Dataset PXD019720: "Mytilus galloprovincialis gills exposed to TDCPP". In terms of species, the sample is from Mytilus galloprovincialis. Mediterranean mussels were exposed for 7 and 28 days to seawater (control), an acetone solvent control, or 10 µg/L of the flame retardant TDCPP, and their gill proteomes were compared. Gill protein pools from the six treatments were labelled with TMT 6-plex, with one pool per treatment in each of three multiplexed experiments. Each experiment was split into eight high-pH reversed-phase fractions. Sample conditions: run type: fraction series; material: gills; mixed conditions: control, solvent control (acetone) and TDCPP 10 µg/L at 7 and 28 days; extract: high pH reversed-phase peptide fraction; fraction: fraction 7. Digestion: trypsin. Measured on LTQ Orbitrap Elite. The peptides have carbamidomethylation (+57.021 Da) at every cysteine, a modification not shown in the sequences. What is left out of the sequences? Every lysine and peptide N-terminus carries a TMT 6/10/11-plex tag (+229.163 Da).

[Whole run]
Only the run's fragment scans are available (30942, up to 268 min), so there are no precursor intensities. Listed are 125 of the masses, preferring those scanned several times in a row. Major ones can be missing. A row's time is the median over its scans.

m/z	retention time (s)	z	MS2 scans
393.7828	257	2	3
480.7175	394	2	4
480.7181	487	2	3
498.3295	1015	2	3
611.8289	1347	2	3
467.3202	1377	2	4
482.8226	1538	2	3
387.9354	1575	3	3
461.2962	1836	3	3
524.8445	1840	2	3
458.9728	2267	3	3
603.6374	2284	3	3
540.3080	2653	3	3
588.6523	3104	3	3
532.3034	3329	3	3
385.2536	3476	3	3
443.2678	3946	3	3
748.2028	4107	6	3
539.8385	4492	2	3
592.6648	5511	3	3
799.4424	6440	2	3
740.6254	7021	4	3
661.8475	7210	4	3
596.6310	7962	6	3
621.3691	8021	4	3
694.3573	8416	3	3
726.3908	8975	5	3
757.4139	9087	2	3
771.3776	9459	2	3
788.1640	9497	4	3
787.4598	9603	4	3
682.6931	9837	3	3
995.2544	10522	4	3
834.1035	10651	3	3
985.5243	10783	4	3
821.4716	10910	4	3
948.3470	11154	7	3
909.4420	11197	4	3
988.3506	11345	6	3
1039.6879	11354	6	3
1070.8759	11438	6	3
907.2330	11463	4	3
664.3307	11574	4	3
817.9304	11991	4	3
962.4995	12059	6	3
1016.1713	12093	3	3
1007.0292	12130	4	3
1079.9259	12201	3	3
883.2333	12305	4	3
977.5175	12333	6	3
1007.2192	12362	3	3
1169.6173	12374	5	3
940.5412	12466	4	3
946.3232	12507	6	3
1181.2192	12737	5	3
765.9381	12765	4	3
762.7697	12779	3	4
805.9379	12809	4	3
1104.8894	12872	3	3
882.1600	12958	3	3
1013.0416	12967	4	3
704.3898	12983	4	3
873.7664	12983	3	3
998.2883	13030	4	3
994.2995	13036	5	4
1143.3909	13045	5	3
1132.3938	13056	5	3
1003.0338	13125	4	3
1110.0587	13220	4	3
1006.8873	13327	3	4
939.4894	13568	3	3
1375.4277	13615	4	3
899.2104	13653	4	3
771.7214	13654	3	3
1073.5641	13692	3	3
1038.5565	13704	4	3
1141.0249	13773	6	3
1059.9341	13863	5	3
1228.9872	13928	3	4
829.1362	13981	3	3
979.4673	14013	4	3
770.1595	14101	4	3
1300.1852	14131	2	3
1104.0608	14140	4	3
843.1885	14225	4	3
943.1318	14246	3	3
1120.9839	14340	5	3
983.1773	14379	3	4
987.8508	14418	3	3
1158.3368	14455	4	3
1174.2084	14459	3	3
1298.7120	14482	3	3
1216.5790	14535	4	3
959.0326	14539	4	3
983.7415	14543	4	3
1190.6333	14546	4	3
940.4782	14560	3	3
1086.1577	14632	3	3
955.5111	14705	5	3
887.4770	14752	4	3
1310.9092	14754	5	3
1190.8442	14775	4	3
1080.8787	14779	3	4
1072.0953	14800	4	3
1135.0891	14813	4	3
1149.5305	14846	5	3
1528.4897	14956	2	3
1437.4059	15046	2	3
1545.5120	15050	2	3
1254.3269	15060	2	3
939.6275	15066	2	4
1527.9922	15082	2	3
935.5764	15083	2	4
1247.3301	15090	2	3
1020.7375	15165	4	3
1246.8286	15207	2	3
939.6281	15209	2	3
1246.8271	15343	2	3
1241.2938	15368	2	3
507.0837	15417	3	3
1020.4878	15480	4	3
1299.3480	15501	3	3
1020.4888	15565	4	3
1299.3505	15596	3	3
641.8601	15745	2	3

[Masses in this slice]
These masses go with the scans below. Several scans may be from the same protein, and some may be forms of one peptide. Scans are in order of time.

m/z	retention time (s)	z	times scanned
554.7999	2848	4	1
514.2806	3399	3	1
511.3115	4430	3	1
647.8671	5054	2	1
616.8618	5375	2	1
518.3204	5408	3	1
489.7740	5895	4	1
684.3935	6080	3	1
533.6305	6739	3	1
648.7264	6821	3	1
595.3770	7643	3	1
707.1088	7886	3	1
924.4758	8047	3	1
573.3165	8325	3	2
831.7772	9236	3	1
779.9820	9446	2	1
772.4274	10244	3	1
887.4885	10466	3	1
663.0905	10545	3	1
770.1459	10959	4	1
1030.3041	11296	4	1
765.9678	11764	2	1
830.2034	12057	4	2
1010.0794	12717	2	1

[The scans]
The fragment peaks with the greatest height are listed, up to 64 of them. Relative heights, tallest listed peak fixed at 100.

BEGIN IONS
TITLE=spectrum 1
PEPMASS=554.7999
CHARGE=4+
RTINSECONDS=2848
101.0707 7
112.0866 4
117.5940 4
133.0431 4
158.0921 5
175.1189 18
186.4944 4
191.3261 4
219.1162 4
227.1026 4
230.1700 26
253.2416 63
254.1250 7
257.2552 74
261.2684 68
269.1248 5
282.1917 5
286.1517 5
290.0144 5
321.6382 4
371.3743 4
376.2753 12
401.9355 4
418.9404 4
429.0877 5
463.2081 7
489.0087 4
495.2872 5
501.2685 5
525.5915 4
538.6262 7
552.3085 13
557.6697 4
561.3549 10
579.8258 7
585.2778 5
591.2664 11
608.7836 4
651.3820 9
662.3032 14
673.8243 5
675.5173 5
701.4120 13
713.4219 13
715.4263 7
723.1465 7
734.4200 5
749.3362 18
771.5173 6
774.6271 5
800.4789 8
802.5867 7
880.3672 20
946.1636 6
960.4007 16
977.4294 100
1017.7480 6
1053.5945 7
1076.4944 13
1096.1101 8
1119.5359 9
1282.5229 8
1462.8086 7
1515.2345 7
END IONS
Peptide candidates:
  KAPDNRVPMSAQCQR [99%]
Matched peaks:
175.1189 → y1
463.2081 → y3
591.2664 → y4
662.3032 → y5
749.3362 → y6
977.4294 → y8
1076.4944 → y9
673.8243 → y11++
158.0921 → y1-NH3
286.1517 → y2-NH3
960.4007 → y8-NH3
101.0707 → imm Q
112.0866 → imm R-NH3
133.0431 → imm C(cam)
230.1700 → whole tag

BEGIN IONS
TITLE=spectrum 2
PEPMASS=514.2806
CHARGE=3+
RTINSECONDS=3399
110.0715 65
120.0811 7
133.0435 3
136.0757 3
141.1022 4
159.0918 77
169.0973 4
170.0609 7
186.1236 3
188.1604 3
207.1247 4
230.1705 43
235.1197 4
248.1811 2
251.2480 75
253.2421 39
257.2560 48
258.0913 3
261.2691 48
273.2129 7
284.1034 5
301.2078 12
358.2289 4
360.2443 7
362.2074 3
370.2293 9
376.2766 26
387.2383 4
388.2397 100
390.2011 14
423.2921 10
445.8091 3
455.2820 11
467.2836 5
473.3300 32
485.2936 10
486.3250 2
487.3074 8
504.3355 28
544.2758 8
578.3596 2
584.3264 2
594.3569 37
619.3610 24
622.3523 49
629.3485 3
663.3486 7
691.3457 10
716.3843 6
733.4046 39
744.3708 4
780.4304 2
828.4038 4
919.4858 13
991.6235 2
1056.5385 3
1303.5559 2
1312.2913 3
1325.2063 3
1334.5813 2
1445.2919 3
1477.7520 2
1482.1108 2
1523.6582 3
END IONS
Peptide candidates:
  ASPHWNDQK [99%]
Matched peaks:
376.2766 → y1
504.3355 → y2
619.3610 → y3
733.4046 → y4
919.4858 → y5
1056.5385 → y6
301.2078 → b1
388.2397 → b2
485.2936 → b3
622.3523 → b4
486.3250 → y2-H2O
487.3074 → y2-NH3
716.3843 → y4-NH3
370.2293 → b2-H2O
467.2836 → b3-H2O
273.2129 → a1
360.2443 → a2
594.3569 → a4
207.1247 → internal-PH-CO
235.1197 → internal-PH
110.0715 → imm H
159.0918 → imm W
230.1705 → whole tag

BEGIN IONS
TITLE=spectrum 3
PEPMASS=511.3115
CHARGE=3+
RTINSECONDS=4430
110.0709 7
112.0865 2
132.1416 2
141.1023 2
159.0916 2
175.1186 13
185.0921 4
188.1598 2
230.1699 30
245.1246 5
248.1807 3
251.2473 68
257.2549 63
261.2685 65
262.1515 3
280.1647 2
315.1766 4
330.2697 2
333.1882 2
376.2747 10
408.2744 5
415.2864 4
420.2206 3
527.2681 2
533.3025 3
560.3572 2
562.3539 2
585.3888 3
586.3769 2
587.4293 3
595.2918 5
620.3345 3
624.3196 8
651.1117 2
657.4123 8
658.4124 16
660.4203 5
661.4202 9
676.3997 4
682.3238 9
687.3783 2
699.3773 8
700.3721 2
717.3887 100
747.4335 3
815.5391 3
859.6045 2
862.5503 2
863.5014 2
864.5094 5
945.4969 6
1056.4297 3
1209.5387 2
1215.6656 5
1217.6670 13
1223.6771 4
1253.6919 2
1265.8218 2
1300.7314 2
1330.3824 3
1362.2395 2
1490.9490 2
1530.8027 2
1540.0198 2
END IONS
Peptide candidates:
  KLDPSLSASR [99%]
Matched peaks:
175.1186 → y1
262.1515 → y2
333.1882 → y3
420.2206 → y4
533.3025 → y5
620.3345 → y6
717.3887 → y7
945.4969 → y9
587.4293 → b1
815.5391 → b3
408.2744 → b3++
245.1246 → y2-NH3
315.1766 → y3-H2O
699.3773 → y7-H2O
700.3721 → y7-NH3
112.0865 → imm R-NH3
230.1699 → whole tag

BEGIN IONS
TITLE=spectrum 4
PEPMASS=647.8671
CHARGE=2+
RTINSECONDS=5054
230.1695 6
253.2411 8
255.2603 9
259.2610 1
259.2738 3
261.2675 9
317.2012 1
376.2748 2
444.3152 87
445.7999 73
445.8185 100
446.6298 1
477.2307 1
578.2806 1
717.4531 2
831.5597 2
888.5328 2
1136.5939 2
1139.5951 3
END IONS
Peptide candidates:
  SCTPMLK [90%]
Matched peaks:
376.2748 → y1
717.4531 → y4
317.2012 → b1
477.2307 → b2
578.2806 → b3
230.1695 → whole tag

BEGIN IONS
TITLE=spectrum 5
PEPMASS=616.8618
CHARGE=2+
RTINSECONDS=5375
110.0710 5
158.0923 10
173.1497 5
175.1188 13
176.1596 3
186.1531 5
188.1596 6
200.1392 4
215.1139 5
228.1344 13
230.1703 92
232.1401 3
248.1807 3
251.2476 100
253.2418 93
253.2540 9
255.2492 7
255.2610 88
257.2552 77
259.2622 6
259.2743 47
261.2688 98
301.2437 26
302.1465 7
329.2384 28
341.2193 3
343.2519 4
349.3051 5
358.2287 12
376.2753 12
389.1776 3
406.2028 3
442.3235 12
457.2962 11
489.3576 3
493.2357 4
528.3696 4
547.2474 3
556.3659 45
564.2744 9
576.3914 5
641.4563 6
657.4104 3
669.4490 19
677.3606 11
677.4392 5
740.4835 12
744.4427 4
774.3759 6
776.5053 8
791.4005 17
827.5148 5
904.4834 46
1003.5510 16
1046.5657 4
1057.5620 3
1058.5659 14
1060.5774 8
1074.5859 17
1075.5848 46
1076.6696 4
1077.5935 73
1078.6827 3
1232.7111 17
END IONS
Peptide candidates:
  VLNIASSSGR [99%]
Matched peaks:
175.1188 → y1
232.1401 → y2
406.2028 → y4
493.2357 → y5
564.2744 → y6
677.3606 → y7
791.4005 → y8
904.4834 → y9
329.2384 → b1
442.3235 → b2
556.3659 → b3
669.4490 → b4
740.4835 → b5
827.5148 → b6
158.0923 → y1-NH3
215.1139 → y2-NH3
302.1465 → y3-NH3
389.1776 → y4-NH3
547.2474 → y6-NH3
774.3759 → y8-NH3
301.2437 → a1
528.3696 → a3
641.4563 → a4
1232.7111 → prec
341.2193 → internal-LNI
230.1703 → whole tag

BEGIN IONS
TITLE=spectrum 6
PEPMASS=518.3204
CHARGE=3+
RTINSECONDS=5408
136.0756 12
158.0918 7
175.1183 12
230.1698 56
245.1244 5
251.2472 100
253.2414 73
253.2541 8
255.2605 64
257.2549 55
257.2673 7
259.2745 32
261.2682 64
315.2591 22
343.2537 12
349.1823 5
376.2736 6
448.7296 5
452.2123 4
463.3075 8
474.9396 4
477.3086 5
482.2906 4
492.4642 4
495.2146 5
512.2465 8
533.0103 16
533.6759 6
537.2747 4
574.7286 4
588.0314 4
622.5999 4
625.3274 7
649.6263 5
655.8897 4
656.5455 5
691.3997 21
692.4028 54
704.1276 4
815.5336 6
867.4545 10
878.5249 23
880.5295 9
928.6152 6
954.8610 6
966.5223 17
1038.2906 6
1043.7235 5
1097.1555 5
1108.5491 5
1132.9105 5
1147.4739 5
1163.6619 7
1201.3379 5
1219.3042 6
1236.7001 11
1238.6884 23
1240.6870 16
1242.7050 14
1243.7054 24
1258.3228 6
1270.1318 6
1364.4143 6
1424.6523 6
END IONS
Peptide candidates:
  KVEILYSSR [90%]
Matched peaks:
175.1183 → y1
349.1823 → y3
512.2465 → y4
625.3274 → y5
867.4545 → y7
966.5223 → y8
815.5336 → b3
928.6152 → b4
158.0918 → y1-NH3
245.1244 → y2-NH3
495.2146 → y4-NH3
136.0756 → imm Y
230.1698 → whole tag

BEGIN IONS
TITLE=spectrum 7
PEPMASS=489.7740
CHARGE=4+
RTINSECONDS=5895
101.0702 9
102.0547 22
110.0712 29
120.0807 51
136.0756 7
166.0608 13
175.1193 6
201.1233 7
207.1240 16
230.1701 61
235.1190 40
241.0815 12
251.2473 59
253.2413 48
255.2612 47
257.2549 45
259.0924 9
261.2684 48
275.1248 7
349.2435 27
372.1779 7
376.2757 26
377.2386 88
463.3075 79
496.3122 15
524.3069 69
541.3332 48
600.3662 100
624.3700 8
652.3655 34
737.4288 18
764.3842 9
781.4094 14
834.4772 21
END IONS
Peptide candidates:
  FFQEEVLPHHSK [99%]
Matched peaks:
376.2757 → y1
463.3075 → y2
600.3662 → y3
737.4288 → y4
834.4772 → y5
377.2386 → b1
524.3069 → b2
652.3655 → b3
781.4094 → b4
764.3842 → b4-NH3
349.2435 → a1
496.3122 → a2
624.3700 → a3
207.1240 → internal-PH-CO
235.1190 → internal-PH
241.0815 → internal-EE-H2O
259.0924 → internal-EE
275.1248 → internal-HH
372.1779 → internal-PHH
101.0702 → imm Q
102.0547 → imm E
110.0712 → imm H
120.0807 → imm F
230.1701 → whole tag

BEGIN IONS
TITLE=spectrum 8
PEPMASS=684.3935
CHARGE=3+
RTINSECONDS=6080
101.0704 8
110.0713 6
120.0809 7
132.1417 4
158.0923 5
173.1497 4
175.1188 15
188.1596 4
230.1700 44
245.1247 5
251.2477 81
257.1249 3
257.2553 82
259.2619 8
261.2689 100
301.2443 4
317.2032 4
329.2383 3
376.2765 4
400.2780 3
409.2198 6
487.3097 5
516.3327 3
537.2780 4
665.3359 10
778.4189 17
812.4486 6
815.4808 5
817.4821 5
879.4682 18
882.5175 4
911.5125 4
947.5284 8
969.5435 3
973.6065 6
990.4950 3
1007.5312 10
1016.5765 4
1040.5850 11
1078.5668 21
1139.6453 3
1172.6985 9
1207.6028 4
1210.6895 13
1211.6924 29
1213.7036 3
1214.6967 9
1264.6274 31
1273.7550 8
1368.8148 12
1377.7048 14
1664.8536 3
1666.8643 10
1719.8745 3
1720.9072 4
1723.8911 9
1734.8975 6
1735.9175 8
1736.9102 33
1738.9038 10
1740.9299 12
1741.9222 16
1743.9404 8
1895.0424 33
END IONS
Peptide candidates:
  SKLGEAQTLQQFSR [99%]
Matched peaks:
175.1188 → y1
409.2198 → y3
537.2780 → y4
665.3359 → y5
778.4189 → y6
879.4682 → y7
1007.5312 → y8
1078.5668 → y9
1207.6028 → y10
1264.6274 → y11
1377.7048 → y12
317.2032 → b1
973.6065 → b5
487.3097 → b5++
1172.6985 → b7
1273.7550 → b8
158.0923 → y1-NH3
245.1247 → y2-NH3
990.4950 → y8-NH3
1368.8148 → b9-H2O
101.0704 → imm Q
120.0809 → imm F
230.1700 → whole tag

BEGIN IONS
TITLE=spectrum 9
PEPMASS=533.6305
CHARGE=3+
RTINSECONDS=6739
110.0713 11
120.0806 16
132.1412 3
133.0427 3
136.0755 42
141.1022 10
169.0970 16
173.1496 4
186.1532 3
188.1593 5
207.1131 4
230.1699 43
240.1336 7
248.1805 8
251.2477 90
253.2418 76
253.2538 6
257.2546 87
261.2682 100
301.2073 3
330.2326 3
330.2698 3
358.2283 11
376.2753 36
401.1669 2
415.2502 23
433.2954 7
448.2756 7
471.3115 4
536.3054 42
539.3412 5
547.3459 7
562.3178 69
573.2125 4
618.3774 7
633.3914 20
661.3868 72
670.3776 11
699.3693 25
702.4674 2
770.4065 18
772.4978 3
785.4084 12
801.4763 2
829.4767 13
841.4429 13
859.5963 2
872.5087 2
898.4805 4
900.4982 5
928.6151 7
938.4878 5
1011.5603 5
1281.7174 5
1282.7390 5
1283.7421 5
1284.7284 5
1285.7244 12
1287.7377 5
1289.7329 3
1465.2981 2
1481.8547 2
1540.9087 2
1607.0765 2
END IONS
Peptide candidates:
  QGFVPAAYCK [99%]
Matched peaks:
376.2753 → y1
536.3054 → y2
699.3693 → y3
770.4065 → y4
841.4429 → y5
938.4878 → y6
358.2283 → b1
415.2502 → b2
562.3178 → b3
661.3868 → b4
829.4767 → b6
330.2326 → a1
633.3914 → a4
801.4763 → a6
240.1336 → internal-PAA
120.0806 → imm F
133.0427 → imm C(cam)
136.0755 → imm Y
230.1699 → whole tag

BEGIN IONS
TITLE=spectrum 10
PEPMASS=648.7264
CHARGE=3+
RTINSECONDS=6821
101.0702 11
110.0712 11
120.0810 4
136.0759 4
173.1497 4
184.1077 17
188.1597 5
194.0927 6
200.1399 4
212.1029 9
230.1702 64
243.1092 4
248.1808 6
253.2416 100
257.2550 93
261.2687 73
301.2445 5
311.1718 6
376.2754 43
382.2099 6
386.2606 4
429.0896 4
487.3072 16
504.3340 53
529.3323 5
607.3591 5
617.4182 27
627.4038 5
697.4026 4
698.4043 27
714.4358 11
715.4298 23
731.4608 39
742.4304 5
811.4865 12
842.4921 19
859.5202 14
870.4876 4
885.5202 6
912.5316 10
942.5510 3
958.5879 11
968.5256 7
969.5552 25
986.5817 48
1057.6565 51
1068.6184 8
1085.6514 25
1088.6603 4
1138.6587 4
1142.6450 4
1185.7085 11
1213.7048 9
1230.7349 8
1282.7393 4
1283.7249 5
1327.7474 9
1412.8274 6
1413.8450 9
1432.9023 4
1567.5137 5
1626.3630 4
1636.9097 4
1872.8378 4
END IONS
Peptide candidates:
  TRLDLTGVQNLQK [98%]
Matched peaks:
376.2754 → y1
504.3340 → y2
617.4182 → y3
731.4608 → y4
859.5202 → y5
958.5879 → y6
715.4298 → b4
986.5817 → b7
1085.6514 → b8
1213.7048 → b9
607.3591 → b9++
1327.7474 → b10
487.3072 → y2-NH3
714.4358 → y4-NH3
842.4921 → y5-NH3
698.4043 → b4-NH3
811.4865 → b5-NH3
912.5316 → b6-NH3
969.5552 → b7-NH3
1068.6184 → b8-NH3
1057.6565 → a8
1185.7085 → a9
243.1092 → internal-QN
101.0702 → imm Q
230.1702 → whole tag

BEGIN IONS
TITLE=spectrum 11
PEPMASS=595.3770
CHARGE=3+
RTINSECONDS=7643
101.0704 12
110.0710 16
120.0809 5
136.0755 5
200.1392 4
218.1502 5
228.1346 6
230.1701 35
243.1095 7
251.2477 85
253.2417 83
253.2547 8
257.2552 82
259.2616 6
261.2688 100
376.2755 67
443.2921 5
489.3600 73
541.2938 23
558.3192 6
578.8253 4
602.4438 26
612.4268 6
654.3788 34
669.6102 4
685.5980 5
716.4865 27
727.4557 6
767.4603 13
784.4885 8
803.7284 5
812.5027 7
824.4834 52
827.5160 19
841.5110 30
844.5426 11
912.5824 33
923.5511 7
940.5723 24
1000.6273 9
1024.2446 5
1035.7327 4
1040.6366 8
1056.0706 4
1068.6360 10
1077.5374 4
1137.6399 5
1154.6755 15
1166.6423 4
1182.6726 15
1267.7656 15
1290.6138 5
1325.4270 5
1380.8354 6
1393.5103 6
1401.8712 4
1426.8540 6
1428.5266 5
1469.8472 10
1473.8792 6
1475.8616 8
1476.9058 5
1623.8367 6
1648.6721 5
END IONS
Peptide candidates:
  GRDLIGVQNLIK [99%]
Matched peaks:
376.2755 → y1
489.3600 → y2
602.4438 → y3
716.4865 → y4
844.5426 → y5
1000.6273 → y7
443.2921 → b2
558.3192 → b3
784.4885 → b5
841.5110 → b6
940.5723 → b7
1068.6360 → b8
1182.6726 → b9
827.5160 → y5-NH3
541.2938 → b3-NH3
654.3788 → b4-NH3
767.4603 → b5-NH3
824.4834 → b6-NH3
923.5511 → b7-NH3
912.5824 → a7
1040.6366 → a8
200.1392 → internal-VQ-CO
228.1346 → internal-VQ
243.1095 → internal-QN
101.0704 → imm Q
230.1701 → whole tag

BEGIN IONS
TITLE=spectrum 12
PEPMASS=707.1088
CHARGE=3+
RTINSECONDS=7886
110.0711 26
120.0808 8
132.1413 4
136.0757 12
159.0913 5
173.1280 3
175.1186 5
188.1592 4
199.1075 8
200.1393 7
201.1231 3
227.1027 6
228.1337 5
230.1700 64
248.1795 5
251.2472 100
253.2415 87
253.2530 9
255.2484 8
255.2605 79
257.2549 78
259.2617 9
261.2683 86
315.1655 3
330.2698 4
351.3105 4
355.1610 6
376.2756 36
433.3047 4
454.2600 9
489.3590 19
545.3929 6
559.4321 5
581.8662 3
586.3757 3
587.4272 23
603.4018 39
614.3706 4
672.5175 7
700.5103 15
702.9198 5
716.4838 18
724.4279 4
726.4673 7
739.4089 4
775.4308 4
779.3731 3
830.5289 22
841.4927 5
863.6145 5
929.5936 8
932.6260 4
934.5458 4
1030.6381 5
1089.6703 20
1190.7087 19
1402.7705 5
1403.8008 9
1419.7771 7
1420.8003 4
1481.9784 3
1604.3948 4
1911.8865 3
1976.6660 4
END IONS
Peptide candidates:
  KIPYETVNINLK [99%]
Matched peaks:
376.2756 → y1
489.3590 → y2
603.4018 → y3
716.4838 → y4
830.5289 → y5
929.5936 → y6
1030.6381 → y7
587.4272 → b1
700.5103 → b2
1089.6703 → b5
1190.7087 → b6
586.3757 → y3-NH3
1402.7705 → y10-NH3
559.4321 → a1
672.5175 → a2
315.1655 → internal-TVN
136.0757 → imm Y
230.1700 → whole tag

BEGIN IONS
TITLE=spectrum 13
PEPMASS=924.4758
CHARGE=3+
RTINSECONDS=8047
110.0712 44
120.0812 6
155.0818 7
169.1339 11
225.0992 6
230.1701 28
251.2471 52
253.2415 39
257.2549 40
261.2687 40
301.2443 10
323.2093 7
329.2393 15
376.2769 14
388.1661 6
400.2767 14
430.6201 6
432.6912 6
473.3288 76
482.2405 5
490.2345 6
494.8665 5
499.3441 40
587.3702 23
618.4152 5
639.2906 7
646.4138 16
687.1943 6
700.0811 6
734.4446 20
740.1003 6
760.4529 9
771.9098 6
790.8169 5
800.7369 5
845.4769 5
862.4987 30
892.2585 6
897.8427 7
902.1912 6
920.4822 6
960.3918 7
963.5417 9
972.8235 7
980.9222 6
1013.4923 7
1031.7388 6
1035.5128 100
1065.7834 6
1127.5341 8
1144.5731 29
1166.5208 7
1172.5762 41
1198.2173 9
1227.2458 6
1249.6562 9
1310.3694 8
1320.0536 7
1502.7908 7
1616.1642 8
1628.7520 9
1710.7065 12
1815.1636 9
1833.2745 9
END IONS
Peptide candidates:
  VAVFNCDHPGPVQCVQFNPK [99%]
Matched peaks:
376.2769 → y1
473.3288 → y2
587.3702 → y3
734.4446 → y4
862.4987 → y5
1249.6562 → y8
1502.7908 → y11
329.2393 → b1
400.2767 → b2
499.3441 → b3
646.4138 → b4
760.4529 → b5
920.4822 → b6
1035.5128 → b7
1172.5762 → b8
845.4769 → y5-NH3
301.2443 → a1
618.4152 → a4
1144.5731 → a8
155.0818 → internal-PG
388.1661 → internal-VQC
639.2906 → internal-PGPVQC
110.0712 → imm H
120.0812 → imm F
230.1701 → whole tag

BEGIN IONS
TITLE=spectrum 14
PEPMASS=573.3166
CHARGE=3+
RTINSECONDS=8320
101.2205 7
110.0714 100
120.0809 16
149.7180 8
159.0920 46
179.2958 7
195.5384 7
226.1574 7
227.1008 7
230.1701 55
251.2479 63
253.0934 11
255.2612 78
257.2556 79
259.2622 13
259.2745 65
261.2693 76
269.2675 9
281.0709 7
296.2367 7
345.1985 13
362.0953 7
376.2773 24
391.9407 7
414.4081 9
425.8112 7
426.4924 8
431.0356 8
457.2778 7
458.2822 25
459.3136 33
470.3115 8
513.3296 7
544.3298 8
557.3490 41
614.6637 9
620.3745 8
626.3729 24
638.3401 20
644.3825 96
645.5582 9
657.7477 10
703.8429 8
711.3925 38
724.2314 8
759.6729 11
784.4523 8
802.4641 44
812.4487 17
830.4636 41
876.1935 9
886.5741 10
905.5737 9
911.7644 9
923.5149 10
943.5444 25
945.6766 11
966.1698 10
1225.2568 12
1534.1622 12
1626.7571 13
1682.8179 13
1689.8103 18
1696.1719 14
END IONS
Peptide candidates:
  DLVSWIHDM(ox)K [99%]
Matched peaks:
376.2773 → y1
638.3401 → y3
345.1985 → b1
458.2822 → b2
557.3490 → b3
644.3825 → b4
830.4636 → b5
943.5444 → b6
459.3136 → y2-CH4SO
626.3729 → b4-H2O
812.4487 → b5-H2O
802.4641 → a5
110.0714 → imm H
159.0920 → imm W
230.1701 → whole tag

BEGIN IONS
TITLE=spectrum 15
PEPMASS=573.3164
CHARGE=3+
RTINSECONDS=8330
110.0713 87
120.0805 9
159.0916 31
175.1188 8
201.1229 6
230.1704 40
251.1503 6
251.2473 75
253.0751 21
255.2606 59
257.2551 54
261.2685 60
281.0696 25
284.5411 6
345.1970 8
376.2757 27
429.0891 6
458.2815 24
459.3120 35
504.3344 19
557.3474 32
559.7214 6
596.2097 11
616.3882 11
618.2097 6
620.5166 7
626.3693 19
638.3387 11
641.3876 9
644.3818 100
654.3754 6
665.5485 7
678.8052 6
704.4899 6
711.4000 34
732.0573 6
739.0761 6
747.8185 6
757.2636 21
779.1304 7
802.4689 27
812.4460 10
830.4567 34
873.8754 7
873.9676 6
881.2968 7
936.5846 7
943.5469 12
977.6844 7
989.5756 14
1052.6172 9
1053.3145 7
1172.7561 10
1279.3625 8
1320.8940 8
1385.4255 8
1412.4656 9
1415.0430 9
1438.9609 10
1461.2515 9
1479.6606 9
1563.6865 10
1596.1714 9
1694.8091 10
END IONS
Same precursor as scan 14 and at about the same time. Shared peaks include scan 14's b1, b2, b3, b4, b5, b6, y1 and y3.
Peptide candidates:
  DLVSWIHDM(ox)K [99%]
Matched peaks:
376.2757 → y1
638.3387 → y3
345.1970 → b1
458.2815 → b2
557.3474 → b3
644.3818 → b4
830.4567 → b5
943.5469 → b6
459.3120 → y2-CH4SO
711.4000 → y4-CH4SO
626.3693 → b4-H2O
812.4460 → b5-H2O
616.3882 → a4
802.4689 → a5
110.0713 → imm H
159.0916 → imm W
230.1704 → whole tag

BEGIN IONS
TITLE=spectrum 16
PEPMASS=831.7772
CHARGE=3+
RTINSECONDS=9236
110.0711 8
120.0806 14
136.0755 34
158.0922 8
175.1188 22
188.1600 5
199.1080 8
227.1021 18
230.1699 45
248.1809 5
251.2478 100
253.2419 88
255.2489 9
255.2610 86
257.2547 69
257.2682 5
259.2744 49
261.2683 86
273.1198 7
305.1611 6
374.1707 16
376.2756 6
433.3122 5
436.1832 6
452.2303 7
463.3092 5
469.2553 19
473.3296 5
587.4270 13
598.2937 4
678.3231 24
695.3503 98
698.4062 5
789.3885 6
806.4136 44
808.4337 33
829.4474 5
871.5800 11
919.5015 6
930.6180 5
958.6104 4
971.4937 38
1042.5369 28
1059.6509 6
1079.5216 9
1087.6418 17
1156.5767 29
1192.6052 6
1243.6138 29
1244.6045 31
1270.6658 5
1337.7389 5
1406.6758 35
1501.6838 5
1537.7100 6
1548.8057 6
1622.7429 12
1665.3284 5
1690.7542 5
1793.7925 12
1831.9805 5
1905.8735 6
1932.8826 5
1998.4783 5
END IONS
Peptide candidates:
  KIGNSEYSNAYIPEFFR [99%]
Matched peaks:
175.1188 → y1
469.2553 → y3
598.2937 → y4
695.3503 → y5
808.4337 → y6
971.4937 → y7
1042.5369 → y8
1156.5767 → y9
1243.6138 → y10
1406.6758 → y11
1622.7429 → y13
1793.7925 → y15
587.4270 → b1
871.5800 → b4
958.6104 → b5
1087.6418 → b6
1337.7389 → b8
158.0922 → y1-NH3
305.1611 → y2-NH3
452.2303 → y3-NH3
678.3231 → y5-NH3
930.6180 → a5
1059.6509 → a6
273.1198 → internal-SNA
374.1707 → internal-PEF
436.1832 → internal-YSNA
120.0806 → imm F
136.0755 → imm Y
230.1699 → whole tag
Probable co-eluting peptide: VKEEGLSVICIPTSFQAR, 3+, precursor 831.47. Ions: y7 806.4136, y8 919.5015, y9 1079.5216, y10 1192.6052

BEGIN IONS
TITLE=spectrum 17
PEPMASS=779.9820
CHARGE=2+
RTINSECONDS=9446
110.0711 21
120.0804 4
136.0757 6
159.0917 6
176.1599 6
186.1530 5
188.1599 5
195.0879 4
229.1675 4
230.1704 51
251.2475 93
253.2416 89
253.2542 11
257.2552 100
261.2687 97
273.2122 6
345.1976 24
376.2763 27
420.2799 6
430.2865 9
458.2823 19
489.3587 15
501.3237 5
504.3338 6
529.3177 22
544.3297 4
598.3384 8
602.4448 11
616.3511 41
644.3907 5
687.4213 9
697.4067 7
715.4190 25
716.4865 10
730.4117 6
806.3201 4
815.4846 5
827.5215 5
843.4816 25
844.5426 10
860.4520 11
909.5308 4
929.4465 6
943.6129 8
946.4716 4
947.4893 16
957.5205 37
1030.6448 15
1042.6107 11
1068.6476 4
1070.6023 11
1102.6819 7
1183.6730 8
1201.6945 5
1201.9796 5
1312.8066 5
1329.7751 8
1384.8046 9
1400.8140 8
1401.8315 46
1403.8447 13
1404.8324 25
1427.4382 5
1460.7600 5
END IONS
Peptide candidates:
  DLASVQNLLK [99%]
Matched peaks:
376.2763 → y1
489.3587 → y2
602.4448 → y3
716.4865 → y4
844.5426 → y5
943.6129 → y6
1030.6448 → y7
345.1976 → b1
458.2823 → b2
529.3177 → b3
616.3511 → b4
715.4190 → b5
843.4816 → b6
957.5205 → b7
1070.6023 → b8
827.5215 → y5-NH3
598.3384 → b4-H2O
697.4067 → b5-H2O
430.2865 → a2
501.3237 → a3
687.4213 → a5
815.4846 → a6
1042.6107 → a8
230.1704 → whole tag

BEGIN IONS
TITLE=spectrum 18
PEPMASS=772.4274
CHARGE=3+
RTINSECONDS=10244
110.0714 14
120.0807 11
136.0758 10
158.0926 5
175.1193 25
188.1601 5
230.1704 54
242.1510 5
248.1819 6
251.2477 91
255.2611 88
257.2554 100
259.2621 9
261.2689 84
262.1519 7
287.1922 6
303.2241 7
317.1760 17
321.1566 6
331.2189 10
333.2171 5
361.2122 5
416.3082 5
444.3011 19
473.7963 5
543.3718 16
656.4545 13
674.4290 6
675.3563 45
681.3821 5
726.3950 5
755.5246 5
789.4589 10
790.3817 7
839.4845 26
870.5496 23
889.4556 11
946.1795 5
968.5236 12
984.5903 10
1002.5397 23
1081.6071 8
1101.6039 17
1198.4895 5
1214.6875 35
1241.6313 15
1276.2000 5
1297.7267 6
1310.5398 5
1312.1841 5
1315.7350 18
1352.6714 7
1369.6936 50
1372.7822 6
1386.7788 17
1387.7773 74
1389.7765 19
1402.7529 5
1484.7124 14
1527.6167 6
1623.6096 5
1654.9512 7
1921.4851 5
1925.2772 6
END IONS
Peptide candidates:
  MKLDQCLELQLFYR [99%]
Matched peaks:
175.1193 → y1
726.3950 → y5
839.4845 → y6
968.5236 → y7
1081.6071 → y8
1241.6313 → y9
1369.6936 → y10
1484.7124 → y11
361.2122 → b1
473.7963 → b4++
158.0926 → y1-NH3
321.1566 → y2-NH3
1352.6714 → y10-NH3
333.2171 → a1
120.0807 → imm F
136.0758 → imm Y
230.1704 → whole tag
Probable co-eluting peptide: TLVLVDNWSLR, 2+, precursor 772.95. Ions: b2 444.3011, b3 543.3718, b4 656.4545, y5 675.3563, b5 755.5246, y6 790.3817, b6 870.5496, y7 889.4556, b7 984.5903, y8 1002.5397, y9 1101.6039, y10 1214.6875

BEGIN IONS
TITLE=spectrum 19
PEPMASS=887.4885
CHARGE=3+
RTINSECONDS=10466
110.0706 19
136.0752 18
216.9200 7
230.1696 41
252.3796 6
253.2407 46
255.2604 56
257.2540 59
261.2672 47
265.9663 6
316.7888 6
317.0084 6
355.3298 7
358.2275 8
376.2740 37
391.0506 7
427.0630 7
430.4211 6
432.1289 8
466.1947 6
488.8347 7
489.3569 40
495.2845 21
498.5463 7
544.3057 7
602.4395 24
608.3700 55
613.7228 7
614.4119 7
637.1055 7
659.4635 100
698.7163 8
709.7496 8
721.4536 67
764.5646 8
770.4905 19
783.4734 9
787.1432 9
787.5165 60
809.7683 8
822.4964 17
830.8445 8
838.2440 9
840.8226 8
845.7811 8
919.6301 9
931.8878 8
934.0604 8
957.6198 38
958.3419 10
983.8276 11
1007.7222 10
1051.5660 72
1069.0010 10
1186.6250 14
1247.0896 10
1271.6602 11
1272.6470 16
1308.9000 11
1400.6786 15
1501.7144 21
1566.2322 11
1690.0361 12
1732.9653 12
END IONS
Peptide candidates:
  QHLLTGGDYGETMAAVQGLLK [99%]
Matched peaks:
376.2740 → y1
489.3569 → y2
602.4395 → y3
659.4635 → y4
787.5165 → y5
957.6198 → y7
358.2275 → b1
495.2845 → b2
608.3700 → b3
721.4536 → b4
822.4964 → b5
1051.5660 → b8
1271.6602 → b10
1400.6786 → b11
1501.7144 → b12
770.4905 → y5-NH3
110.0706 → imm H
136.0752 → imm Y
230.1696 → whole tag

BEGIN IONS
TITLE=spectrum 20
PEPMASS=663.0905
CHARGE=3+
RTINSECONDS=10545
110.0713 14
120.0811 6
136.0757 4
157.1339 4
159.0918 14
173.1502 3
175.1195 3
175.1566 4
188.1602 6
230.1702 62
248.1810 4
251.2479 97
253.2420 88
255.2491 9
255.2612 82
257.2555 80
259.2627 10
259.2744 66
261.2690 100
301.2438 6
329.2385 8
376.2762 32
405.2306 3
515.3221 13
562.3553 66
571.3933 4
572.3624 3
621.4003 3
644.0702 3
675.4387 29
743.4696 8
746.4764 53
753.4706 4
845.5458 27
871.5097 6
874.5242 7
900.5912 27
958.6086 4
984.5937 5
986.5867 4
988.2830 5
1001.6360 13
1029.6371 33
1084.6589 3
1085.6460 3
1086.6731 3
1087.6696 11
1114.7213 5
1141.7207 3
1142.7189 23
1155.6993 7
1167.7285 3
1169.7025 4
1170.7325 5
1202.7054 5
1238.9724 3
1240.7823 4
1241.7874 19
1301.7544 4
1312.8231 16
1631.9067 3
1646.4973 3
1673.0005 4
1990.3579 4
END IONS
Peptide candidates:
  VKVDEIVALWK [99%]
Matched peaks:
376.2762 → y1
562.3553 → y2
675.4387 → y3
746.4764 → y4
845.5458 → y5
1087.6696 → y7
1202.7054 → y8
329.2385 → b1
900.5912 → b4
1029.6371 → b5
515.3221 → b5++
1142.7189 → b6
1241.7874 → b7
621.4003 → b7++
1312.8231 → b8
301.2438 → a1
1001.6360 → a5
1114.7213 → a6
572.3624 → internal-KVD
159.0918 → imm W
230.1702 → whole tag

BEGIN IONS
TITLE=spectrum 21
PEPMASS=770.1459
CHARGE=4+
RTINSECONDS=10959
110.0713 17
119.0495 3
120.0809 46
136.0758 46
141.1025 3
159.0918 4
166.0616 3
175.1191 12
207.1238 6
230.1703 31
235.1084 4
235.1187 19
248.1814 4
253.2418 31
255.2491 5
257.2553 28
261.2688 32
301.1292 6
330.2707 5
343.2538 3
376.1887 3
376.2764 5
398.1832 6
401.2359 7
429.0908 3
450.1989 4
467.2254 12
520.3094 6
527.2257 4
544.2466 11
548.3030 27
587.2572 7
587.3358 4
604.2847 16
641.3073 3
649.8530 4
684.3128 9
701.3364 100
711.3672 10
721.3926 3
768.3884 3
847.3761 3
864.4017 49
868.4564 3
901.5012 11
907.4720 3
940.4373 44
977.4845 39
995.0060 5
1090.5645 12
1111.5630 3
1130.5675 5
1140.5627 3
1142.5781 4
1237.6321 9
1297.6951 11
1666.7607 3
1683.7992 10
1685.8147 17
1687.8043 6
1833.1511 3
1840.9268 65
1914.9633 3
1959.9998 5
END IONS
Peptide candidates:
  GNFYGGDKPSMLDFLLYPHYER [99%]
Matched peaks:
175.1191 → y1
467.2254 → y3
604.2847 → y4
701.3364 → y5
864.4017 → y6
977.4845 → y7
1090.5645 → y8
1237.6321 → y9
401.2359 → b2
548.3030 → b3
711.3672 → b4
768.3884 → b5
940.4373 → b7
1297.6951 → b8
1840.9268 → b13
450.1989 → y3-NH3
587.2572 → y4-NH3
684.3128 → y5-NH3
847.3761 → y6-NH3
520.3094 → a3
207.1238 → internal-PH-CO
235.1187 → internal-PH
301.1292 → internal-HY
376.1887 → internal-LDF
398.1832 → internal-YPH
527.2257 → internal-PHYE
544.2466 → internal-PSMLD
587.3358 → internal-GGDK
110.0713 → imm H
120.0809 → imm F
136.0758 → imm Y
230.1703 → whole tag

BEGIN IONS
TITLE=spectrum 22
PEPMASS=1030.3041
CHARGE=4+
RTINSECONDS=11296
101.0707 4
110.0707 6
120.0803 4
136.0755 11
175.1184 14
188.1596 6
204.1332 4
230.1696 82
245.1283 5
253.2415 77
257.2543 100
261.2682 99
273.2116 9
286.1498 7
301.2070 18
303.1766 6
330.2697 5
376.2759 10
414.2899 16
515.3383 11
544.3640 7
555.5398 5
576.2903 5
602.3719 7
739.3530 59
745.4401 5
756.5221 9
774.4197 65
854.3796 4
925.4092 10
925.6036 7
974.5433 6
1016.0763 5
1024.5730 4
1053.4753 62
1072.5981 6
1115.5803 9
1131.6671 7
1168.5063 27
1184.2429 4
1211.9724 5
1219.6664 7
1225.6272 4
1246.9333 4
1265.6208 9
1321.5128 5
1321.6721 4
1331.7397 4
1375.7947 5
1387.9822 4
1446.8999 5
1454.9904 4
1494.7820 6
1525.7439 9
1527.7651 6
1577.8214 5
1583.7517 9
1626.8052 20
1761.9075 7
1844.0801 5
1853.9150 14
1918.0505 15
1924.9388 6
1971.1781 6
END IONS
Peptide candidates:
  ALTSGDKPFITAQELYANLTKDQADYCIQR [99%]
Matched peaks:
175.1184 → y1
303.1766 → y2
576.2903 → y4
739.3530 → y5
854.3796 → y6
925.4092 → y7
1053.4753 → y8
1168.5063 → y9
1525.7439 → y10
1626.8052 → y11
1853.9150 → y13
1115.5803 → y24+++
301.2070 → b1
414.2899 → b2
515.3383 → b3
602.3719 → b4
774.4197 → b6
1131.6671 → b7
1375.7947 → b9
1918.0505 → b14
1016.0763 → b15++
286.1498 → y2-NH3
273.2116 → a1
245.1283 → internal-PF
101.0707 → imm Q
120.0803 → imm F
136.0755 → imm Y
230.1696 → whole tag

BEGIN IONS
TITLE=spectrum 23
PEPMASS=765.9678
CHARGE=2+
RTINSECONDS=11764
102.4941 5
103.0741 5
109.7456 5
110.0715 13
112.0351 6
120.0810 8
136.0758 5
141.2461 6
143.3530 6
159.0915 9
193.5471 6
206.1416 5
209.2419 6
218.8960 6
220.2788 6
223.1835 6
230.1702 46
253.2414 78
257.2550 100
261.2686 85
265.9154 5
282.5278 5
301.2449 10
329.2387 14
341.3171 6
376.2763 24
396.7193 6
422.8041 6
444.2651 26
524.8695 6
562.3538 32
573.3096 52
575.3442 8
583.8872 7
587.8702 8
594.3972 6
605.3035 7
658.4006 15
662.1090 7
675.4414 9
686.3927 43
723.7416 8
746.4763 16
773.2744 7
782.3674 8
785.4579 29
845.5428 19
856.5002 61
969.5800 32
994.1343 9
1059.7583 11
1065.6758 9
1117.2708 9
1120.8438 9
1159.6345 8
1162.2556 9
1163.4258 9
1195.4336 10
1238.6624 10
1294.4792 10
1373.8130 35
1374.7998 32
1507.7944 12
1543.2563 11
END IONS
Against scan 20, this peptide measures about 456.33 Da lighter. The peaks in common include scan 20's b1, y1, y2, y3, y4 and y5. Shifted by that mass: that scan's b4 to 444.2651 (b2 here), b5 to 573.3096 (b3 here), b6 to 686.3927 (b4 here), b7 to 785.4579 (b5 here), b8 to 856.5002 (b6 here).
Peptide candidates:
  VDEIVALWK [99%]
Matched peaks:
376.2763 → y1
562.3538 → y2
675.4414 → y3
746.4763 → y4
845.5428 → y5
329.2387 → b1
444.2651 → b2
573.3096 → b3
686.3927 → b4
785.4579 → b5
856.5002 → b6
969.5800 → b7
301.2449 → a1
658.4006 → a4
159.0915 → imm W
230.1702 → whole tag

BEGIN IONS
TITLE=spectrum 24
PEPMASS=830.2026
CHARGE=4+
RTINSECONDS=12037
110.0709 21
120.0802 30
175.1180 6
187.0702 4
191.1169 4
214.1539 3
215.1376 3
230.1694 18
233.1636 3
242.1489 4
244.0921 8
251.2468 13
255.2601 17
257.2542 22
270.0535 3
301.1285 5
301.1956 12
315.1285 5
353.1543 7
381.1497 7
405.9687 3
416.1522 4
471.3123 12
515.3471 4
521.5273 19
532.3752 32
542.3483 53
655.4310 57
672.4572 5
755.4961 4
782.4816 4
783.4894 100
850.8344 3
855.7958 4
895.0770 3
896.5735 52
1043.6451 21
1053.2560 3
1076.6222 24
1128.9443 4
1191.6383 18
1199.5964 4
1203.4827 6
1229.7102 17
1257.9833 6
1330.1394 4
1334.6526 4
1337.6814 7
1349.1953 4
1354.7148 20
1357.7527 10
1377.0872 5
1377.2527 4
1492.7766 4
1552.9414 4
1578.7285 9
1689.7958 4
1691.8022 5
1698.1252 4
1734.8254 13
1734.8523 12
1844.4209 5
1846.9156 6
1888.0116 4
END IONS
Peptide candidates:
  IQALQLFADQLIGGEHYDSGAITDKR [99%]
Matched peaks:
175.1180 → y1
532.3752 → y2
1076.6222 → y8
1191.6383 → y9
1354.7148 → y10
1734.8523 → y14
471.3123 → b2
542.3483 → b3
655.4310 → b4
783.4894 → b5
896.5735 → b6
1043.6451 → b7
1229.7102 → b9
1357.7527 → b10
515.3471 → y2-NH3
1337.6814 → y10-NH3
755.4961 → a5
187.0702 → internal-AD
214.1539 → internal-LQ-CO
215.1376 → internal-IT
242.1489 → internal-LQ
244.0921 → internal-DQ
301.1285 → internal-HY
315.1285 → internal-ADQ
381.1497 → internal-GGEH
416.1522 → internal-HYD
110.0709 → imm H
120.0802 → imm F
230.1694 → whole tag

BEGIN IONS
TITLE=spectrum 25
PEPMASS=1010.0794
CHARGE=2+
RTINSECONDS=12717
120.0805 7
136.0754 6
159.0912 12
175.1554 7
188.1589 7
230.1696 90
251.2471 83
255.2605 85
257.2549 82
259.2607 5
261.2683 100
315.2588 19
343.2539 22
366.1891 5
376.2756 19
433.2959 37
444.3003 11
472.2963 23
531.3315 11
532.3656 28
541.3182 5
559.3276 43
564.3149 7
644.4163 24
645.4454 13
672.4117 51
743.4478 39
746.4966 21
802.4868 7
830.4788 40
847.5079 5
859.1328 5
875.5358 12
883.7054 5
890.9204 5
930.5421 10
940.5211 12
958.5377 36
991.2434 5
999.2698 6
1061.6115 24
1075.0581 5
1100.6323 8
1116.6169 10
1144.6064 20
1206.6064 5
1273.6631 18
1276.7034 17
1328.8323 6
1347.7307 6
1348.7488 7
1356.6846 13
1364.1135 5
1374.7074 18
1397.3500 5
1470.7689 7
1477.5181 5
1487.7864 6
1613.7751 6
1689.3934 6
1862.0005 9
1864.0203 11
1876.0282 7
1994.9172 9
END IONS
Peptide candidates:
  LESLASQWETLVGK [99%]
Matched peaks:
376.2756 → y1
433.2959 → y2
532.3656 → y3
645.4454 → y4
746.4966 → y5
875.5358 → y6
1061.6115 → y7
1276.7034 → y9
1347.7307 → y10
343.2539 → b1
472.2963 → b2
559.3276 → b3
672.4117 → b4
743.4478 → b5
830.4788 → b6
958.5377 → b7
1144.6064 → b8
1273.6631 → b9
1374.7074 → b10
1487.7864 → b11
541.3182 → b3-H2O
940.5211 → b7-H2O
1356.6846 → b10-H2O
1470.7689 → b11-NH3
315.2588 → a1
444.3003 → a2
531.3315 → a3
644.4163 → a4
802.4868 → a6
930.5421 → a7
1116.6169 → a8
159.0912 → imm W
230.1696 → whole tag

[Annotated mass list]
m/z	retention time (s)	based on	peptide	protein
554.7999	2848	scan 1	KAPDNRVPMSAQCQR	Golgi apparatus protein 1 (A0A8B6HJY5)
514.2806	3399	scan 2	ASPHWNDQK	Golgi apparatus protein 1 (A0A8B6HJY5)
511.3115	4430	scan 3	KLDPSLSASR	Spectrin alpha (A0A8B6D810)
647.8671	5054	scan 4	SCTPMLK	Golgi apparatus protein 1 (A0A8B6HJY5)
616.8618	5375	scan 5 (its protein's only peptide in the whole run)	VLNIASSSGR	Uncharacterized protein (A0A8B6DP87) (rests on one peptide)
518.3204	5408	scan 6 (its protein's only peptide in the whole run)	KVEILYSSR	DUF4476 domain-containing protein (A0A8B6H7A5) (rests on one peptide)
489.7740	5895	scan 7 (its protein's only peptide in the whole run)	FFQEEVLPHHSK	Acyl-CoA dehydrogenase/oxidase N-terminal domain-containing protein (A0A8B6CNH5) (rests on one peptide)
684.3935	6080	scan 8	SKLGEAQTLQQFSR	Spectrin alpha (A0A8B6D810)
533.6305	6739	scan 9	QGFVPAAYCK	Spectrin alpha (A0A8B6D810)
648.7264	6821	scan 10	TRLDLTGVQNLQK	Spectrin alpha (A0A8B6D810)
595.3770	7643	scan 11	GRDLIGVQNLIK	Spectrin alpha (A0A8B6D810)
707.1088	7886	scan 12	KIPYETVNINLK	Glutathione S-transferase omega (A0A8B6CNZ9)
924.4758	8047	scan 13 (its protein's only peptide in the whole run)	VAVFNCDHPGPVQCVQFNPK	COMPASS component SWD2 (A0A8B6DPZ8) (rests on one peptide)
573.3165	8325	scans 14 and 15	DLVSWIHDM(ox)K	Spectrin alpha (A0A8B6D810)
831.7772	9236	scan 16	KIGNSEYSNAYIPEFFR	Uncharacterized protein (A0A8B6H5N1)
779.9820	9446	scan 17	DLASVQNLLK	Spectrin alpha (A0A8B6D810)
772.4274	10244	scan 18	MKLDQCLELQLFYR	Spectrin alpha (A0A8B6D810)
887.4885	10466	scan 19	QHLLTGGDYGETMAAVQGLLK	Spectrin alpha (A0A8B6D810)
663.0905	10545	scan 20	VKVDEIVALWK	Spectrin alpha (A0A8B6D810)
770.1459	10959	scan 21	GNFYGGDKPSMLDFLLYPHYER	Glutathione S-transferase omega (A0A8B6CNZ9)
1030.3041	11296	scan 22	ALTSGDKPFITAQELYANLTKDQADYCIQR	Spectrin alpha (A0A8B6D810)
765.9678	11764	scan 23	VDEIVALWK	Spectrin alpha (A0A8B6D810)
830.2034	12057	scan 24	IQALQLFADQLIGGEHYDSGAITDKR	Spectrin alpha (A0A8B6D810)
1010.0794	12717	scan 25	LESLASQWETLVGK	Spectrin alpha (A0A8B6D810)

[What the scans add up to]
- Scans 1, 2 and 4: 3 peptides of Golgi apparatus protein 1 (MGAL_10B091160, A0A8B6HJY5). These scans cover residues 470-484, 579-587 and 702-708 of its 1202 residues.
- Scans 3, 8, 9, 10, 11, 14, 15, 17, 18, 19, 20, 22, 23, 24 and 25: 14 peptides of Spectrin alpha (MGAL_10B045158, A0A8B6D810). These scans cover residues 375-384, 654-664, 715-727, 822-833, 1028-1047, 1398-1411, 1458-1483, 1502-1515, 1590-1603, 1646-1655, 1847-1867 and 2366-2395 of its 2423 residues.
- Scans 12 and 21: 2 peptides of Glutathione S-transferase omega (MGAL_10B008950, A0A8B6CNZ9). These scans cover residues 42-53 and 156-177 of its 239 residues.